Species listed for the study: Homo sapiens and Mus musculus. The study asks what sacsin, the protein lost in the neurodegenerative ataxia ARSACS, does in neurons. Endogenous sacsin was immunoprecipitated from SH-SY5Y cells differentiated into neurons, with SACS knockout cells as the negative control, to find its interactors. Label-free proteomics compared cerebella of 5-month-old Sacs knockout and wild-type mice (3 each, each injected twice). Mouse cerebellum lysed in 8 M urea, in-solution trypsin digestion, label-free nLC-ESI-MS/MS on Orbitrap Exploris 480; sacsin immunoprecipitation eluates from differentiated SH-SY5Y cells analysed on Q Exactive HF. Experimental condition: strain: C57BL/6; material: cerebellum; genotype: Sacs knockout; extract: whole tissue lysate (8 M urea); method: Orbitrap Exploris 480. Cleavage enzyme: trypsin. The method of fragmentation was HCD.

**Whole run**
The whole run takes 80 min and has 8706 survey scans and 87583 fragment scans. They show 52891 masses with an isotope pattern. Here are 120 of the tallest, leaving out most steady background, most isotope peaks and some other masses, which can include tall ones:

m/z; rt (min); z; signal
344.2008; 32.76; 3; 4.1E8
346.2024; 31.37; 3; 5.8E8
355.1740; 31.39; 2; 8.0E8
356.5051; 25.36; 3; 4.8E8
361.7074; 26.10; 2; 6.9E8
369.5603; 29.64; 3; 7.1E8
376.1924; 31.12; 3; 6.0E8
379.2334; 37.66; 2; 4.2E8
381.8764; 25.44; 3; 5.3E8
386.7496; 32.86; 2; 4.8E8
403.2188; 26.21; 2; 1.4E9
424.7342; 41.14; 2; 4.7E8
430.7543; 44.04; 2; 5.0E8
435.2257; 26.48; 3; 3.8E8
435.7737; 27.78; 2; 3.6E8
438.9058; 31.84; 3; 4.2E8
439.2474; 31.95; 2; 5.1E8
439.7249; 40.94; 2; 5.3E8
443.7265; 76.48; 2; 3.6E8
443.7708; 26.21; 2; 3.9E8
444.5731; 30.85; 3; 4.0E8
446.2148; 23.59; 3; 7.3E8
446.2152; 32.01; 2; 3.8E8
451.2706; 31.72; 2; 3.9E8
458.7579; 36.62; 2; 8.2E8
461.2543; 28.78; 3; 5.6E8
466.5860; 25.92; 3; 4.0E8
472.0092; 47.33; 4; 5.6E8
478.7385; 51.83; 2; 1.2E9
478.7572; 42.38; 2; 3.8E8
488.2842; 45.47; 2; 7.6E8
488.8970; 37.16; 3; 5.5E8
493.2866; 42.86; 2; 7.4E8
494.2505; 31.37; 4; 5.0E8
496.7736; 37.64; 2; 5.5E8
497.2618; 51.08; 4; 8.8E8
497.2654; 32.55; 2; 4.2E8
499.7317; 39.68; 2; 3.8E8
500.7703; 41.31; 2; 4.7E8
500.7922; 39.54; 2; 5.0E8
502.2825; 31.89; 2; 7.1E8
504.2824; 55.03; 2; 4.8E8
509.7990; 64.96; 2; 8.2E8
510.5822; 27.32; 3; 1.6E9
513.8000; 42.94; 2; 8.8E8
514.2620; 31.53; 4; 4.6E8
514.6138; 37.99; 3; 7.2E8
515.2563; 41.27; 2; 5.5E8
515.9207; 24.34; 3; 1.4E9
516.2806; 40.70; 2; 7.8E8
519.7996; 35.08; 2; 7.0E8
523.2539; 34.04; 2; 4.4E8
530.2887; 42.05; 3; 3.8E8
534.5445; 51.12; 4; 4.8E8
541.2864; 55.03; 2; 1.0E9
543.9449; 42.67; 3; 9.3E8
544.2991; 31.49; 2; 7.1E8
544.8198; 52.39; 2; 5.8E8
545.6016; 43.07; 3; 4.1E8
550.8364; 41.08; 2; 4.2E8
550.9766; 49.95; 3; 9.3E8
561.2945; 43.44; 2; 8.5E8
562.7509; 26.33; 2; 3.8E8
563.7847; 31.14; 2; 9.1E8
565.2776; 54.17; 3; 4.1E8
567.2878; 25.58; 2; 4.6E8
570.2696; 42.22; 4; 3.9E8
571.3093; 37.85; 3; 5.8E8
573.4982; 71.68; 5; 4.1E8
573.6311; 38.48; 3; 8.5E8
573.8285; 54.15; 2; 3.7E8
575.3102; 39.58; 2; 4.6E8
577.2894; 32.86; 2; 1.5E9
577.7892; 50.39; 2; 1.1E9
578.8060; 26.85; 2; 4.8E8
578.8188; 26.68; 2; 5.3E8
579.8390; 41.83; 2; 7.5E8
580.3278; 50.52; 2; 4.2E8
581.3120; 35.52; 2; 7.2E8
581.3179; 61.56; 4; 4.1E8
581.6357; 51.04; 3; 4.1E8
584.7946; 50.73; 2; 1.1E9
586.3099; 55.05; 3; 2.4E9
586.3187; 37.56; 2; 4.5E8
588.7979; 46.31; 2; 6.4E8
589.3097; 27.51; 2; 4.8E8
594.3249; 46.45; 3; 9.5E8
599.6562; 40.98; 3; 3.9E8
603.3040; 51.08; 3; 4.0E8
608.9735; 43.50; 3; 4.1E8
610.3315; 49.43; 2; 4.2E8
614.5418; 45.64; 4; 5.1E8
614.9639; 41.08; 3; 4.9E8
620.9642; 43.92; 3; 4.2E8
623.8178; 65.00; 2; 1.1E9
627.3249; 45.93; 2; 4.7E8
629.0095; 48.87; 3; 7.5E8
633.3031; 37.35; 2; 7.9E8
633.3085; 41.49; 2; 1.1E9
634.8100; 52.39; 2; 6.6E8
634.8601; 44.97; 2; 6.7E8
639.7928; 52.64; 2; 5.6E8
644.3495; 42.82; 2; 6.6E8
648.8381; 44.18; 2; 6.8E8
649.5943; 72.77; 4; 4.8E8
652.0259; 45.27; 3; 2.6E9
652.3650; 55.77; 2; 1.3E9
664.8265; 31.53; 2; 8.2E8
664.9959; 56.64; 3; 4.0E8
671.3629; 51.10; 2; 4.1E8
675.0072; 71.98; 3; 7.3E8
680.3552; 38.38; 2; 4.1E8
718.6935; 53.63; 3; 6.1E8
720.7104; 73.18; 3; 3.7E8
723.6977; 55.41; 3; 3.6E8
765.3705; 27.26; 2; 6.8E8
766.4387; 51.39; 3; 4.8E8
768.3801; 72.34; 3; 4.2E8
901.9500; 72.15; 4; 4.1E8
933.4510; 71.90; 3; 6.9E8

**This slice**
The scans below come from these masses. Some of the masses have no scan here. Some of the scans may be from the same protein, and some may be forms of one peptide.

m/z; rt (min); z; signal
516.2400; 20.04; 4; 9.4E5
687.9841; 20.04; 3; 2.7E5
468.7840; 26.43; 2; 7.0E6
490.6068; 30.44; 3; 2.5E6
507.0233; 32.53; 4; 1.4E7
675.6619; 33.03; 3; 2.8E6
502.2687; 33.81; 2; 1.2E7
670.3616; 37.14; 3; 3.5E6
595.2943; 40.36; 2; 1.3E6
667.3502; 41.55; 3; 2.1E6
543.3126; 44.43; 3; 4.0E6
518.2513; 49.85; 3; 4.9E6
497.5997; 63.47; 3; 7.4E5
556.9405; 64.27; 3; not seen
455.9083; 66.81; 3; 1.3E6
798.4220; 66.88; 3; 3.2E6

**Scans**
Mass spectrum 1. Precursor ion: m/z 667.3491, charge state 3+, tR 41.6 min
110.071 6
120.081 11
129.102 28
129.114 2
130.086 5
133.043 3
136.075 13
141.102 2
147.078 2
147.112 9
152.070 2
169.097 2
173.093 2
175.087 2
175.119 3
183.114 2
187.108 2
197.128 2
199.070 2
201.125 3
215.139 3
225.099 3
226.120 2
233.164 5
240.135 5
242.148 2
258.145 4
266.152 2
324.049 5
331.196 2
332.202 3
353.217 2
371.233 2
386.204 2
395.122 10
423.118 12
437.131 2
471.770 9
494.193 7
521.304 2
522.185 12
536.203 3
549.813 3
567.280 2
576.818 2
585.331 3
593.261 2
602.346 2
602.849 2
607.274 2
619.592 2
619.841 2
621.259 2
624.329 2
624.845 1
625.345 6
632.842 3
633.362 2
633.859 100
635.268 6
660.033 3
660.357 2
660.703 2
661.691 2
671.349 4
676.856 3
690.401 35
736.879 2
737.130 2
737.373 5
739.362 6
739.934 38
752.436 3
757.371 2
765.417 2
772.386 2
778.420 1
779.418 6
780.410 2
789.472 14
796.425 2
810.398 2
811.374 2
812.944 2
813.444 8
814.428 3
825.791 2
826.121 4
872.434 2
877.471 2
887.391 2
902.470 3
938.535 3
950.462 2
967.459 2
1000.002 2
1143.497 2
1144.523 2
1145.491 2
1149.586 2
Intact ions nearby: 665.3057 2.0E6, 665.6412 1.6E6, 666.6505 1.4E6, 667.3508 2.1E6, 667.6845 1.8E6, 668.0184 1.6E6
Match: GC[Trioxidation]DVVVIPAGVPRKPGMTR
Probability correct: 0.85
Ions assigned: imm. R at 129.114 | internal-PA-CO at 141.102 | internal-PA at 169.097 | y1+ at 175.119 | internal-VP at 197.128 | internal-PAG at 226.120 | b3+ at 324.049 | a4+ at 395.122 | b4+ at 423.118 | y8++ at 471.770 | a5+ at 494.193 | y9++ at 521.304 | b5+ at 522.185 | y10++ at 549.813 | y11-NH3++ at 576.818 | y11++ at 585.331 | a6+ at 593.261 | b6+ at 621.259 | y12-NH3++ at 625.345 | y12++ at 633.859 | y13++ at 690.401 | y14++ at 739.934 | y15++ at 789.472

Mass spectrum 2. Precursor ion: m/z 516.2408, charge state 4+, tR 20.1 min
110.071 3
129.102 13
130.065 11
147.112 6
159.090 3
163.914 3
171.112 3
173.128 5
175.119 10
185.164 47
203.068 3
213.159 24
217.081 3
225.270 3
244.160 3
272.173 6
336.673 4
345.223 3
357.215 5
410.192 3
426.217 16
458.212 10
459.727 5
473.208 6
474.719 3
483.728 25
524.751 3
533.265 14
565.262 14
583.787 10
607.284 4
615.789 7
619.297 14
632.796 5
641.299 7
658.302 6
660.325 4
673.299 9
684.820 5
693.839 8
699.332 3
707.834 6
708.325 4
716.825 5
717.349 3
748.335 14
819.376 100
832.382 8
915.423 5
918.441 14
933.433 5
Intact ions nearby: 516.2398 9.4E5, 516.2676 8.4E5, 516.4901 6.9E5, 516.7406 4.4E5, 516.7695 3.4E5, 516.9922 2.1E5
Match: KVEWSSDTVDNEHM[Oxidation]GRR
Probability correct: 0.99
Ions assigned: imm. H at 110.071 | imm. W at 159.090 | y1+ at 175.119 | y5++ at 336.673 | b3+ at 357.215 | y7-CH4SO++ at 426.217 | y7++ at 458.212 | y9-CH4SO++ at 533.265 | y9++ at 565.262 | y10-CH4SO++ at 583.787 | y10-NH3++ at 607.284 | y10++ at 615.789 | y11-CH4SO++ at 641.299 | y11++ at 673.299 | y12-CH4SO++ at 684.820 | y12++ at 716.825 | b6+ at 717.349 | b7+ at 832.382 | y7+ at 915.423 | b8+ at 933.433

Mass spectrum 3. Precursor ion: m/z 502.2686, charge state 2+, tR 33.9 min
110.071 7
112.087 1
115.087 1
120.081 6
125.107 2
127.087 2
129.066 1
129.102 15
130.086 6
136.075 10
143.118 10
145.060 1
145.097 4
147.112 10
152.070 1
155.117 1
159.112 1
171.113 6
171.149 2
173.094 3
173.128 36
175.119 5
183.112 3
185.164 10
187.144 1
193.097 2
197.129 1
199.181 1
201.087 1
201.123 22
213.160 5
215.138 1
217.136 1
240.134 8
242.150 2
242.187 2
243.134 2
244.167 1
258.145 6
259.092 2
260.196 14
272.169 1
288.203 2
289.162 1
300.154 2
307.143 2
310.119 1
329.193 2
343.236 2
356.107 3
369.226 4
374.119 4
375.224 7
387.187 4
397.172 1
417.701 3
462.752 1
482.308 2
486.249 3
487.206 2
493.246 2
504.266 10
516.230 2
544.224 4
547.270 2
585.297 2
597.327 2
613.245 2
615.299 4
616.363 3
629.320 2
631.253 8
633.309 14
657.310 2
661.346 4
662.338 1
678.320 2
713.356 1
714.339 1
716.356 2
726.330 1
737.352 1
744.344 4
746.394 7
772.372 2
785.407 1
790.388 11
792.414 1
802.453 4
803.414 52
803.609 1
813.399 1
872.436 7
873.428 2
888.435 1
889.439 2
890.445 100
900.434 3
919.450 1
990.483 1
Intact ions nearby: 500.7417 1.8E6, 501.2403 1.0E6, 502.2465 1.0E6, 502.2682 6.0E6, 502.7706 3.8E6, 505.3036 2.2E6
Match: ISGLEEDLK
Probability correct: 0.99
Ions assigned: y1-H2O+ at 129.102 | y1-NH3+ at 130.086 | internal-GL-CO at 143.118 | internal-SG at 145.060 | y1+ at 147.112 | internal-GL at 171.113 | a2+ at 173.128 | b2-H2O+ at 183.112 | b2+ at 201.123 | internal-LE-CO at 215.138 | b3-H2O+ at 240.134 | y2-H2O+ at 242.187 | internal-LE at 243.134 | b3+ at 258.145 | internal-EE at 259.092 | y2+ at 260.196 | internal-GLE at 300.154 | internal-EED-H2O at 356.107 | internal-EED at 374.119 | y3+ at 375.224 | internal-SGLE at 387.187 | internal-LEED at 487.206 | y4+ at 504.266 | y5-H2O+ at 615.299 | b6+ at 629.320 | y5+ at 633.309 | b7-H2O+ at 726.330 | b7+ at 744.344 | y6+ at 746.394 | y7-H2O+ at 785.407 | y7+ at 803.414 | y8-H2O+ at 872.436 | y8+ at 890.445

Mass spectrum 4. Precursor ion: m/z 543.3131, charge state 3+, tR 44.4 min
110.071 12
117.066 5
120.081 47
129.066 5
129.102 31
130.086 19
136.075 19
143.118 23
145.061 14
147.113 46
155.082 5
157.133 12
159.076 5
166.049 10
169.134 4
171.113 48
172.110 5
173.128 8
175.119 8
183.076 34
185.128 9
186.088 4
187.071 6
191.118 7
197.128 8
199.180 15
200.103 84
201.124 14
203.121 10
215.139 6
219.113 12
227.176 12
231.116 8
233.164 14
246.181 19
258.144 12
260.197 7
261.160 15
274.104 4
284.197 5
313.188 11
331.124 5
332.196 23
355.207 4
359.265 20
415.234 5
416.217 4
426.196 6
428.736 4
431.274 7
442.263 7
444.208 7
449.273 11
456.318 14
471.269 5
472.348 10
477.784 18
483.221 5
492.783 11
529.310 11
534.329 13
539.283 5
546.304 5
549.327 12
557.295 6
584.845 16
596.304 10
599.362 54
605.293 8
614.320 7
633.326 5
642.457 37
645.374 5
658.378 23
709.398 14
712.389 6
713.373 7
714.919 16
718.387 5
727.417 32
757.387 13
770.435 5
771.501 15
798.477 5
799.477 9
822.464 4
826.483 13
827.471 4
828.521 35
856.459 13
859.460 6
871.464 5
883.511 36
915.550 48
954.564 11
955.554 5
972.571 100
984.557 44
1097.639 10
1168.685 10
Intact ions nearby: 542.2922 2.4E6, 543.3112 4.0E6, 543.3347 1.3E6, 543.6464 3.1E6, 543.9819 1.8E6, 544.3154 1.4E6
Match: AQLFALTGVQPARQK
Probability correct: 0.99
Ions assigned: imm. F at 120.081 | y1-H2O+ at 129.102 | y1-NH3+ at 130.086 | y1+ at 147.113 | a2+ at 172.110 | b2-NH3+ at 183.076 | b2+ at 200.103 | y2-NH3+ at 258.144 | b3+ at 313.188 | internal-LFA at 332.196 | y3+ at 431.274 | y8++ at 442.263 | y9++ at 492.783 | y10++ at 549.327 | y11++ at 584.845 | y5+ at 599.362 | y12++ at 658.378 | y13++ at 714.919 | y6+ at 727.417 | y14-NH3++ at 770.435 | y7+ at 826.483 | y8+ at 883.511 | y9+ at 984.557 | y10+ at 1097.639 | y11+ at 1168.685

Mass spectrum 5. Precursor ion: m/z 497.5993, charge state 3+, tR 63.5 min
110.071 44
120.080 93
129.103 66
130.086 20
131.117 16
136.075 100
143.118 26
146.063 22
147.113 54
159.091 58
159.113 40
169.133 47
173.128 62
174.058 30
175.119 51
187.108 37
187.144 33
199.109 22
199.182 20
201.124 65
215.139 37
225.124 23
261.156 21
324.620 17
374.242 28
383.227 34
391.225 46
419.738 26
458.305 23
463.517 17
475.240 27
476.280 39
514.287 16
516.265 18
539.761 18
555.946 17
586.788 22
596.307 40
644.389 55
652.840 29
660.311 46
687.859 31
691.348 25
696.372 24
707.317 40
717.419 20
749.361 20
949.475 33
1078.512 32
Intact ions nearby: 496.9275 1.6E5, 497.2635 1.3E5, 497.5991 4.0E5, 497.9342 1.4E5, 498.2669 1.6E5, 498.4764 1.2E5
Match: VSILESLDKW[Oxidation]ER
Probability correct: 0.70
Ions assigned: imm. W at 159.091 | a2+ at 159.113 | y1+ at 175.119 | b2+ at 187.108 | y7++ at 475.240 | y8++ at 539.761 | y9++ at 596.307 | y10++ at 652.840 | y11-NH3++ at 687.859 | y11++ at 696.372 | y5+ at 749.361 | y7+ at 949.475 | y8+ at 1078.512

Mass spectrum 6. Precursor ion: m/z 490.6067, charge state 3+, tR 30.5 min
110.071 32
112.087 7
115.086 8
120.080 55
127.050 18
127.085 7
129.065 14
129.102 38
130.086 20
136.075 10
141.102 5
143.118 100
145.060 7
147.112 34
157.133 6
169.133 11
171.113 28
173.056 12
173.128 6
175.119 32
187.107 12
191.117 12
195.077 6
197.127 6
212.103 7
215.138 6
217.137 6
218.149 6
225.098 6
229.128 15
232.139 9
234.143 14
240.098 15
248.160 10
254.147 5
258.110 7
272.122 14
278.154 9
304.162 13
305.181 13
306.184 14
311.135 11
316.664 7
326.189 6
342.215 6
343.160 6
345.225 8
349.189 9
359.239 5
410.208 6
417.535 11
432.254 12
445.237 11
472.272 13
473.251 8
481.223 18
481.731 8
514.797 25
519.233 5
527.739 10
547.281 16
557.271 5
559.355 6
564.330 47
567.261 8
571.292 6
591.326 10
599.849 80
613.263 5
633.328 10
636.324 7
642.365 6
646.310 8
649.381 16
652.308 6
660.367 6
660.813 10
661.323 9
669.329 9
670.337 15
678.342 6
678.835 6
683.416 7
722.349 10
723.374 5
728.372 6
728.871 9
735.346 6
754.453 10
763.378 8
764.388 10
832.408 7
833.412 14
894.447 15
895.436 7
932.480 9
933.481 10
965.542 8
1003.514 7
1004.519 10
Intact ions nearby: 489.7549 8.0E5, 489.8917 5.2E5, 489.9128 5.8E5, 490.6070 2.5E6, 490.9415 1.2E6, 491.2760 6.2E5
Match: GDVAVIRINSPNSK
Probability correct: 0.99
Ions assigned: imm. R-NH3 at 112.087 | y1-H2O+ at 129.102 | y1-NH3+ at 130.086 | a2+ at 145.060 | y1+ at 147.112 | b2+ at 173.056 | y2+ at 234.143 | b3+ at 272.122 | b4+ at 343.160 | y4+ at 445.237 | y9++ at 514.797 | y10++ at 564.330 | y11-NH3++ at 591.326 | y11++ at 599.849 | y6+ at 646.310 | y12++ at 649.381

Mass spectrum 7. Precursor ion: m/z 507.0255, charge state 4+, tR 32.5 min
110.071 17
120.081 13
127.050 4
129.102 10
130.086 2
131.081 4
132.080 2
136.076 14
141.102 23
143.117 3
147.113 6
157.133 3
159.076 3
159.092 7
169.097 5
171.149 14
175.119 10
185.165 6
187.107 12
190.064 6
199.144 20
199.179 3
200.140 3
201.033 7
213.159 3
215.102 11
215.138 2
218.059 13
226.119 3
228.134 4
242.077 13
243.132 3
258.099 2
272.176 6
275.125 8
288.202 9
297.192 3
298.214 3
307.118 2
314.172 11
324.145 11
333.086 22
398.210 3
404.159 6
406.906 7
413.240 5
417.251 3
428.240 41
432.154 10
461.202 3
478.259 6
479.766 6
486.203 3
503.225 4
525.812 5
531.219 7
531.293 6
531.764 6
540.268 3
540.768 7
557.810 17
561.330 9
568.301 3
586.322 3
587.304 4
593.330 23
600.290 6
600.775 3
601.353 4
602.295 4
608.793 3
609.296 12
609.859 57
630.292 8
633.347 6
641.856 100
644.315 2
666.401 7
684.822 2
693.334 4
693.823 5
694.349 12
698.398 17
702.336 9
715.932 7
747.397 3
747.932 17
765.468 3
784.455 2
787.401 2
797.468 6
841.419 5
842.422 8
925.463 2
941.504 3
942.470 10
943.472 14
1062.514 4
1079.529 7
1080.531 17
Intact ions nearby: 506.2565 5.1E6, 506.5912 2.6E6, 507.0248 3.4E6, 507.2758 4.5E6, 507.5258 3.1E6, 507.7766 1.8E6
Match: GC[Carbamidomethyl]DVVVIPAGVPRKPGM[Oxidation]TR
Probability correct: 0.99
Ions assigned: y1+ at 175.119 | a2+ at 190.064 | b2+ at 218.059 | internal-PAG at 226.119 | internal-AGV at 228.134 | internal-VVV at 298.214 | internal-DVV at 314.172 | b3+ at 333.086 | a4+ at 404.159 | internal-DVVV at 413.240 | y12+++ at 428.240 | b4+ at 432.154 | y8++ at 479.766 | a5+ at 503.225 | y10-CH4SO++ at 525.812 | b5+ at 531.219 | y10++ at 557.810 | y11-CH4SO++ at 561.330 | y11++ at 593.330 | a6+ at 602.295 | y12-CH4SO++ at 609.859 | b6+ at 630.292 | y12-NH3++ at 633.347 | y12++ at 641.856 | y13-CH4SO++ at 666.401 | y13++ at 698.398 | y14-CH4SO++ at 715.932 | y14++ at 747.932 | y15-CH4SO++ at 765.468 | y15++ at 797.468 | y8-NH3+ at 941.504

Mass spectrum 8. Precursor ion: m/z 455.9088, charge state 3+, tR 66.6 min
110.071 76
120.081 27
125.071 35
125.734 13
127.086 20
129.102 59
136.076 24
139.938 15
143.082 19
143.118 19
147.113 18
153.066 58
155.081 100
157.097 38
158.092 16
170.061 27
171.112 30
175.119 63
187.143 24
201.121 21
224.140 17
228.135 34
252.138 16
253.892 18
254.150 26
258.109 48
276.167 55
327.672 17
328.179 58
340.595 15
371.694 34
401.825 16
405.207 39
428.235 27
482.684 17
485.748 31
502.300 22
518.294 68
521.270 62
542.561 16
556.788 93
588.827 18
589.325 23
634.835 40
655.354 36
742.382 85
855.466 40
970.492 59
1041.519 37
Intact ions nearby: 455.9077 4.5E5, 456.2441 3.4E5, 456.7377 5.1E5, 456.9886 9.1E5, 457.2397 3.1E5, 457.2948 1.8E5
Match: PGVAADLSHIETR
Probability correct: 0.99
Ions assigned: imm. H at 110.071 | a2+ at 127.086 | internal-GV-CO at 129.102 | internal-AA at 143.082 | internal-VA-CO at 143.118 | b2+ at 155.081 | internal-GV at 157.097 | y1-NH3+ at 158.092 | internal-VA at 171.112 | y1+ at 175.119 | internal-LS at 201.121 | internal-GVA at 228.135 | b3+ at 254.150 | internal-AAD at 258.109 | y2+ at 276.167 | y5++ at 328.179 | y6++ at 371.694 | y3+ at 405.207 | y7++ at 428.235 | y8++ at 485.748 | y4+ at 518.294 | y9++ at 521.270 | y10++ at 556.788 | y12++ at 634.835 | y5+ at 655.354 | y6+ at 742.382 | y7+ at 855.466 | y8+ at 970.492 | y9+ at 1041.519

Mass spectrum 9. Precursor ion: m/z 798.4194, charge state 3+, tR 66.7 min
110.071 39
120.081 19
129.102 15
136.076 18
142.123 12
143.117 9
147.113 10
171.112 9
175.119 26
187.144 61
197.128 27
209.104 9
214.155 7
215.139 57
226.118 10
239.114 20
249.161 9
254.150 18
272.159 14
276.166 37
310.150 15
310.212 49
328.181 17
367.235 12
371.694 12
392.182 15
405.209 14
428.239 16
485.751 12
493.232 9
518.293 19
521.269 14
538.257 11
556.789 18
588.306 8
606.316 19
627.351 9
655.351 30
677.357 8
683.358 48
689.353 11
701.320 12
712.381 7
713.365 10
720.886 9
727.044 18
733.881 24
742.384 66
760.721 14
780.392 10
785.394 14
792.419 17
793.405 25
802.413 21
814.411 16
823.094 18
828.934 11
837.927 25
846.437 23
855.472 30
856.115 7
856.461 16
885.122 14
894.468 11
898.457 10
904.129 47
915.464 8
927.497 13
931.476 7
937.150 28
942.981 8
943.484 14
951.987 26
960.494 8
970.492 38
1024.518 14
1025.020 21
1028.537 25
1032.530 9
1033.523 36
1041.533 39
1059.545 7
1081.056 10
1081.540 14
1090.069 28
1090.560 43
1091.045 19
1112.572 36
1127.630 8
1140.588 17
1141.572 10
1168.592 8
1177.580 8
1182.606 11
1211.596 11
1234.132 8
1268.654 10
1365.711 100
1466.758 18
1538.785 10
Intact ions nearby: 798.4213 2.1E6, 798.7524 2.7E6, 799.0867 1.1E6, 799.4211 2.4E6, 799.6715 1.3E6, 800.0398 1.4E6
Against scan 8, the neutral mass is about 1027.53 Da heavier. Shared peaks include that scan's y6++, y7+, y7++, y8+, y8++, y9+, y9++ and y10++. Shifted by that mass: scan 8's b2+ to 1182.606 (b11+ here).
Match: LTLYDIAHTPGVAADLSHIETR
Probability correct: 0.99
Ions assigned: imm. H at 110.071 | imm. Y at 136.076 | internal-VA-CO at 143.117 | internal-VA at 171.112 | y1+ at 175.119 | a2+ at 187.144 | b2-H2O+ at 197.128 | internal-AH at 209.104 | b2+ at 215.139 | internal-HT at 239.114 | internal-PGV at 254.150 | y2+ at 276.166 | internal-AHT at 310.150 | b3-H2O+ at 310.212 | y5++ at 328.181 | y6++ at 371.694 | internal-LYD at 392.182 | y3+ at 405.209 | y7++ at 428.239 | y8++ at 485.751 | internal-TLYD at 493.232 | y4+ at 518.293 | y9++ at 521.269 | y10++ at 556.789 | b5-H2O+ at 588.306 | b5+ at 606.316 | y5+ at 655.351 | y13++ at 683.358 | y19+++ at 689.353 | b14++ at 712.381 | y20+++ at 727.044 | y14++ at 733.881 | y6+ at 742.384 | y21+++ at 760.721 | precursor-H2O+++ at 792.419 | y15-H2O++ at 793.405 | y15++ at 802.413 | y16-H2O++ at 828.934 | y16++ at 837.927 | y7+ at 855.472 | y17++ at 894.468 | b8+ at 927.497 | y18-H2O++ at 942.981 | y18-H2O++ isotope at 943.484 | y18++ at 951.987 | y8+ at 970.492 | b9+ at 1028.537 | y19++ at 1033.523 | y9+ at 1041.533 | b20++ at 1059.545 | y20-H2O++ at 1081.056 | y20-NH3++ at 1081.540 | y20++ at 1090.069 | y10+ at 1112.572 | y21++ at 1140.588 | b11+ at 1182.606 | y12+ at 1268.654 | y13+ at 1365.711 | y14+ at 1466.758 | b15+ at 1538.785

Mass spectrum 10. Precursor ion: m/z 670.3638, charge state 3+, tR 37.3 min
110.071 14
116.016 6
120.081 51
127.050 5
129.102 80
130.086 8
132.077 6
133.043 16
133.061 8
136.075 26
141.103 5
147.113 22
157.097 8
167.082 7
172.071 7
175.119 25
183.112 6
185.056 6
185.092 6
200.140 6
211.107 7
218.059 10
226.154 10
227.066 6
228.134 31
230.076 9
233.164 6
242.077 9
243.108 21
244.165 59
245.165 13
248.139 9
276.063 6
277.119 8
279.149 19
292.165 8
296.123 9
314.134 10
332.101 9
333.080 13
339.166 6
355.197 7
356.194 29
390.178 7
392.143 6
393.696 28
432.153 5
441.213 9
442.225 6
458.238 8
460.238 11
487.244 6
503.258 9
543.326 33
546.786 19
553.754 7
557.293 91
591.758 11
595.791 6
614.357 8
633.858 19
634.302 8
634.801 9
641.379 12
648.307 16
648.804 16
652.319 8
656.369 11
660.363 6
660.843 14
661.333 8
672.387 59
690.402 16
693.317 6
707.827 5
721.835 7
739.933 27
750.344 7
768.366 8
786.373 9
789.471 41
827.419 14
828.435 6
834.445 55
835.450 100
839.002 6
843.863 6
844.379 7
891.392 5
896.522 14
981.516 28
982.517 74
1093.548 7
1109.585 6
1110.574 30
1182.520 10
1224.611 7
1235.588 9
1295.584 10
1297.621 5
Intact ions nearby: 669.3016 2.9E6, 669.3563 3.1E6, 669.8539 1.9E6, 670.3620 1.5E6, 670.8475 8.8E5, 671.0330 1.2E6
Relative to scan 1, the neutral mass is about 9.04 Da heavier. Recurring here: scan 1's y1+, y12++, y13++, y14++ and y15++. Moved by the same mass: that scan's b4+ to 432.153.
Match: GC[Carbamidomethyl]DVVVIPAGVPRKPGMTR
Probability correct: 0.90
Ions assigned: imm. C(cam) at 133.043 | y1+ at 175.119 | b2+ at 218.059 | y3-NH3+ at 390.178 | b4+ at 432.153 | y12++ at 633.858 | y13++ at 690.402 | y14++ at 739.933 | y15++ at 789.471 | y16++ at 839.002 | y17++ at 896.522
Probably co-isolated: INQFYGAPTAVR, charge 2, m/z 668.85; its peaks: b2+ at 228.134 | b3+ at 356.194 | b4+ at 503.258 | y5+ at 543.326 | y6+ at 614.357 | y8+ at 834.445 | y9+ at 981.516

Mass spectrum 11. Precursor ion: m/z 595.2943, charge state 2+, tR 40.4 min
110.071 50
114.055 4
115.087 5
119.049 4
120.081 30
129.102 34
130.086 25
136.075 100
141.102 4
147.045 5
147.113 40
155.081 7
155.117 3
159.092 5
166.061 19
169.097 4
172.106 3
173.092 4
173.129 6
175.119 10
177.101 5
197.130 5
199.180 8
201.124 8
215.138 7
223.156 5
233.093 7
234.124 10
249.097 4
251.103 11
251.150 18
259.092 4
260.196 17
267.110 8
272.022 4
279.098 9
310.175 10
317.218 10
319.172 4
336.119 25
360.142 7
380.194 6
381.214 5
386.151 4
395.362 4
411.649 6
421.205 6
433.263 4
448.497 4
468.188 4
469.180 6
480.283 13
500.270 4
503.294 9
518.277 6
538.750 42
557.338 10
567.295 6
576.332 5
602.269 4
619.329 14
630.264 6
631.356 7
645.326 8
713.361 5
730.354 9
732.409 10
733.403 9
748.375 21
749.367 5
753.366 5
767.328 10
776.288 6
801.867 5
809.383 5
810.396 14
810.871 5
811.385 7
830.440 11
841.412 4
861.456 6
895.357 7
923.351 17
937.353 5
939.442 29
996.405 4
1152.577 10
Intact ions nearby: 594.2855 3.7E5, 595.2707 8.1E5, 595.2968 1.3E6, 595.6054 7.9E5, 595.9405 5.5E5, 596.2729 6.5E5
Match: IHEGWWAYK
Probability correct: 0.99
Ions assigned: imm. H at 110.071 | y1-H2O+ at 129.102 | y1-NH3+ at 130.086 | imm. Y at 136.075 | y1+ at 147.113 | imm. W at 159.092 | a2+ at 223.156 | b2+ at 251.150 | y2+ at 310.175 | b3+ at 380.194 | y3+ at 381.214 | y8++ at 538.750 | y4+ at 567.295 | y5+ at 753.366 | b6+ at 809.383 | y6+ at 810.396 | y7+ at 939.442
Probably co-isolated: YDTDHSGFIETEELK, charge 3, m/z 595.27; its peaks: y2+ at 260.196 | b2+ at 279.098 | y5+ at 619.329 | y6+ at 748.375 | b7+ at 776.288 | y7+ at 861.456 | b8+ at 923.351 | y10+ at 1152.577

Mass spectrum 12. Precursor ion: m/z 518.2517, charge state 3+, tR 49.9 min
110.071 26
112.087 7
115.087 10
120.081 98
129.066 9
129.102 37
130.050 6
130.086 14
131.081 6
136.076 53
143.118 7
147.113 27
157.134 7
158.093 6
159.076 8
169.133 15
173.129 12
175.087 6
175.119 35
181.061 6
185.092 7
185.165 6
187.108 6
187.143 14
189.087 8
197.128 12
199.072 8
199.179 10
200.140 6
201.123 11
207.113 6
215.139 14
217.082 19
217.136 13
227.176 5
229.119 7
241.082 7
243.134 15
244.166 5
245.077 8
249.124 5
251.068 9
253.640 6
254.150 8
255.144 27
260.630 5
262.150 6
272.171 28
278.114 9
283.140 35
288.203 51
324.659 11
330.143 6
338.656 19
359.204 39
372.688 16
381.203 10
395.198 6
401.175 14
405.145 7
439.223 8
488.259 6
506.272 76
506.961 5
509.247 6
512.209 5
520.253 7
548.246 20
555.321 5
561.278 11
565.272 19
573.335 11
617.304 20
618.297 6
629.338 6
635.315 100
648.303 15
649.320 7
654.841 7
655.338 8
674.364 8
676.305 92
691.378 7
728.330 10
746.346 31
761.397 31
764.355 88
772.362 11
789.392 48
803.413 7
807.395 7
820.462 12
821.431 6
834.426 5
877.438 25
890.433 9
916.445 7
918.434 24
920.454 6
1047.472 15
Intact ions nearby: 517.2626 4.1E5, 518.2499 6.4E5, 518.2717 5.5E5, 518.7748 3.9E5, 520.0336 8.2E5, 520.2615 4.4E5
Match: DERFQLEEFSPR
Probability correct: 0.99
Ions assigned: imm. R-NH3 at 112.087 | imm. F at 120.081 | y1-NH3+ at 158.093 | y1+ at 175.119 | internal-SP at 185.092 | internal-LE-CO at 215.139 | a2+ at 217.082 | internal-LE at 243.134 | b2+ at 245.077 | y4++ at 253.640 | y2-NH3+ at 255.144 | y2+ at 272.171 | b5-NH3++ at 330.143 | b5++ at 338.656 | y3+ at 359.204 | b6++ at 395.198 | b3+ at 401.175 | y7++ at 439.223 | y4-H2O+ at 488.259 | y4+ at 506.272 | a4+ at 520.253 | b4+ at 548.246 | internal-ERFQ at 561.278 | y5-H2O+ at 617.304 | y5+ at 635.315 | y10++ at 654.841 | y10++ isotope at 655.338 | b5+ at 676.305 | y6-H2O+ at 746.346 | a6+ at 761.397 | y6+ at 764.355 | b6-NH3+ at 772.362 | b6+ at 789.392 | y7+ at 877.438 | a7+ at 890.433 | b7+ at 918.434 | b8+ at 1047.472

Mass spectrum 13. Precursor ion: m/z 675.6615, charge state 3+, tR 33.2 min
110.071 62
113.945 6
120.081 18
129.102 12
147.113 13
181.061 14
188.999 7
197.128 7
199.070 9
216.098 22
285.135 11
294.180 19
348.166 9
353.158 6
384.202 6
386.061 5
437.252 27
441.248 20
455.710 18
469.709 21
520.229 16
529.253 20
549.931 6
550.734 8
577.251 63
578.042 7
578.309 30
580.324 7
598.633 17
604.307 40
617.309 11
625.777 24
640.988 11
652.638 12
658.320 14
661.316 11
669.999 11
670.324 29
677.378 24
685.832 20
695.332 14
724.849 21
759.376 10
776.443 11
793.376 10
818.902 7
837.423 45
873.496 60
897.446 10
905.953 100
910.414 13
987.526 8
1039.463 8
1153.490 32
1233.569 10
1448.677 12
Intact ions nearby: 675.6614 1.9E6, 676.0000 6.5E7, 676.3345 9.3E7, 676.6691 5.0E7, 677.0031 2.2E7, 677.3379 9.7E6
Match: KPGTGQLESSESTDLMSEK via the M+1 peak
Probability correct: 0.35
Ions assigned: y1-H2O+ at 129.102 | y1+ at 147.113 | y6-NH3++ at 353.158 | b5+ at 441.248 | y8++ at 455.710 | y9++ at 520.229 | y8+ at 910.414 | y9+ at 1039.463

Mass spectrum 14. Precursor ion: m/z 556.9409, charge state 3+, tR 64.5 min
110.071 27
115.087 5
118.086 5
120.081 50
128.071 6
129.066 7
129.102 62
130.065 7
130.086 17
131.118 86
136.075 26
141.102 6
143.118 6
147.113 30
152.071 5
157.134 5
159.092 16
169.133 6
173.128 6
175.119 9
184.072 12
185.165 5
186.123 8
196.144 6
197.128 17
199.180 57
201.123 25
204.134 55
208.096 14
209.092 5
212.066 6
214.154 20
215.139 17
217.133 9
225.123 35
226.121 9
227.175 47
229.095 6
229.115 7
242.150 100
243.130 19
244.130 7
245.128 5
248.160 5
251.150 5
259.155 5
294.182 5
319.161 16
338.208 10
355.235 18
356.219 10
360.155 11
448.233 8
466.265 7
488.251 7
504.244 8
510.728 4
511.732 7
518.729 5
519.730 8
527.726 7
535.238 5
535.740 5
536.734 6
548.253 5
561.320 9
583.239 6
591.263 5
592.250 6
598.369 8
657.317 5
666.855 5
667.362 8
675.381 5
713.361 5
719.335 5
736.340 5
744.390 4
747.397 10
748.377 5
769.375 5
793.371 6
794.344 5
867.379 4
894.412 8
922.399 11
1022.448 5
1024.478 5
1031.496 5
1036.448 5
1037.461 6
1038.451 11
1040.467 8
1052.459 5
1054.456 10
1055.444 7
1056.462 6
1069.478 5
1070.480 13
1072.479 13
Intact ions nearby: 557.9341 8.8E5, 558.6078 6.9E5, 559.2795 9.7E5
Match: IIEYLNEC[Carbamidomethyl]VSQDGK via the M+1 peak
Probability correct: 0.85
Ions assigned: y1-H2O+ at 129.102 | y1-NH3+ at 130.086 | imm. Y at 136.075 | y1+ at 147.113 | y2-H2O+ at 186.123 | a2+ at 199.180 | y2+ at 204.134 | b2+ at 227.175 | y3+ at 319.161 | b3-H2O+ at 338.208 | b3+ at 356.219 | y9++ at 518.729 | y8+ at 922.399 | y9+ at 1036.448

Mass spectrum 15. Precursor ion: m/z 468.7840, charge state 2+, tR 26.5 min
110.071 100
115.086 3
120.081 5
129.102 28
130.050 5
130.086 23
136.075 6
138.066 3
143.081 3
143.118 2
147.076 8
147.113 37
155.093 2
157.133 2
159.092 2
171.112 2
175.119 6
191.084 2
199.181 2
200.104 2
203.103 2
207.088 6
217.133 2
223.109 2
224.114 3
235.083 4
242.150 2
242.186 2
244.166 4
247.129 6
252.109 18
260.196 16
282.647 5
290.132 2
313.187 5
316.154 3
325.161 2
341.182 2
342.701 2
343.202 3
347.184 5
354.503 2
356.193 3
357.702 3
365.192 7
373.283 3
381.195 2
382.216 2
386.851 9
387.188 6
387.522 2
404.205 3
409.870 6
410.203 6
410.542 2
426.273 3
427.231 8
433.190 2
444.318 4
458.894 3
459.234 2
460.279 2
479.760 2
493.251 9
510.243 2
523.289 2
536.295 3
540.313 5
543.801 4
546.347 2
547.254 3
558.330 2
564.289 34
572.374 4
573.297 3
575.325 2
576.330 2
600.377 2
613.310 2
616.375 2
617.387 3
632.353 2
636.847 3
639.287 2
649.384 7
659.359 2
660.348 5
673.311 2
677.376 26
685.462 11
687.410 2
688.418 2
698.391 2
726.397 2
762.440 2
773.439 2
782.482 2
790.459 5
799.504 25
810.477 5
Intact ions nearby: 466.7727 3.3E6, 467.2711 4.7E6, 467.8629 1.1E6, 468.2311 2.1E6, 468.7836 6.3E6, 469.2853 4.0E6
Match: HNIQALLK
Probability correct: 0.99
Ions assigned: imm. H at 110.071 | y1-H2O+ at 129.102 | y1-NH3+ at 130.086 | y1+ at 147.113 | internal-QA at 200.104 | a2+ at 224.114 | b2-NH3+ at 235.083 | internal-IQ at 242.150 | y2-H2O+ at 242.186 | b4++ at 247.129 | b2+ at 252.109 | y2+ at 260.196 | b5++ at 282.647 | internal-IQA at 313.187 | b3-H2O+ at 347.184 | internal-NIQ at 356.193 | b3+ at 365.192 | y3+ at 373.283 | internal-IQAL at 426.273 | internal-NIQA at 427.231 | y4+ at 444.318 | b4+ at 493.251 | a5+ at 536.295 | b5+ at 564.289 | y5+ at 572.374 | b6-H2O+ at 659.359 | b6-NH3+ at 660.348 | b6+ at 677.376 | y6+ at 685.462 | y7-NH3+ at 782.482 | b7+ at 790.459 | y7+ at 799.504

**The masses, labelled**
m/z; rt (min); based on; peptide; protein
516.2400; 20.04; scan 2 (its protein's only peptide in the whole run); KVEWSSDTVDNEHM[Oxidation]GRR; Ppp1r11 (rests on one peptide)
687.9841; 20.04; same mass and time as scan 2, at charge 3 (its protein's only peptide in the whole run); KVEWSSDTVDNEHM[Oxidation]GRR; Ppp1r11 (rests on one peptide)
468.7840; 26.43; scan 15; HNIQALLK; Prkar1a
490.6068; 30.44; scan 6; GDVAVIRINSPNSK; Hadha
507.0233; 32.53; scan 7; GC[Carbamidomethyl]DVVVIPAGVPRKPGM[Oxidation]TR; Mdh2
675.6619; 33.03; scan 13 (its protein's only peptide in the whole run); KPGTGQLESSESTDLMSEK via the M+1 peak (only a guess); Cmya5, if the peptide is right (rests on one peptide)
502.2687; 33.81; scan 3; ISGLEEDLK; Rock2
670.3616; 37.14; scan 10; GC[Carbamidomethyl]DVVVIPAGVPRKPGMTR; Mdh2
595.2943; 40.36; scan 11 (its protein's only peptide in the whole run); IHEGWWAYK; Ca10 (rests on one peptide)
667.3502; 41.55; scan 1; GC[Trioxidation]DVVVIPAGVPRKPGMTR; Mdh2
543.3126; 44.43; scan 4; AQLFALTGVQPARQK; Usp14
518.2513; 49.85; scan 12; DERFQLEEFSPR; Cadm4
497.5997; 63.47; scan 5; VSILESLDKW[Oxidation]ER (uncertain); Prkar1a, if the peptide is right
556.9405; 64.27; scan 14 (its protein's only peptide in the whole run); IIEYLNEC[Carbamidomethyl]VSQDGK via the M+1 peak; RTTN (rests on one peptide)
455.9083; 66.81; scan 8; PGVAADLSHIETR; Mdh2
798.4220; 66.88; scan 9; LTLYDIAHTPGVAADLSHIETR; Mdh2

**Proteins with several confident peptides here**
- Scans 1, 7, 8, 9 and 10: 3 peptides of Malate dehydrogenase, mitochondrial (Mdh2, P08249). These scans cover residues 53-74 and 92-110 of its 338 residues.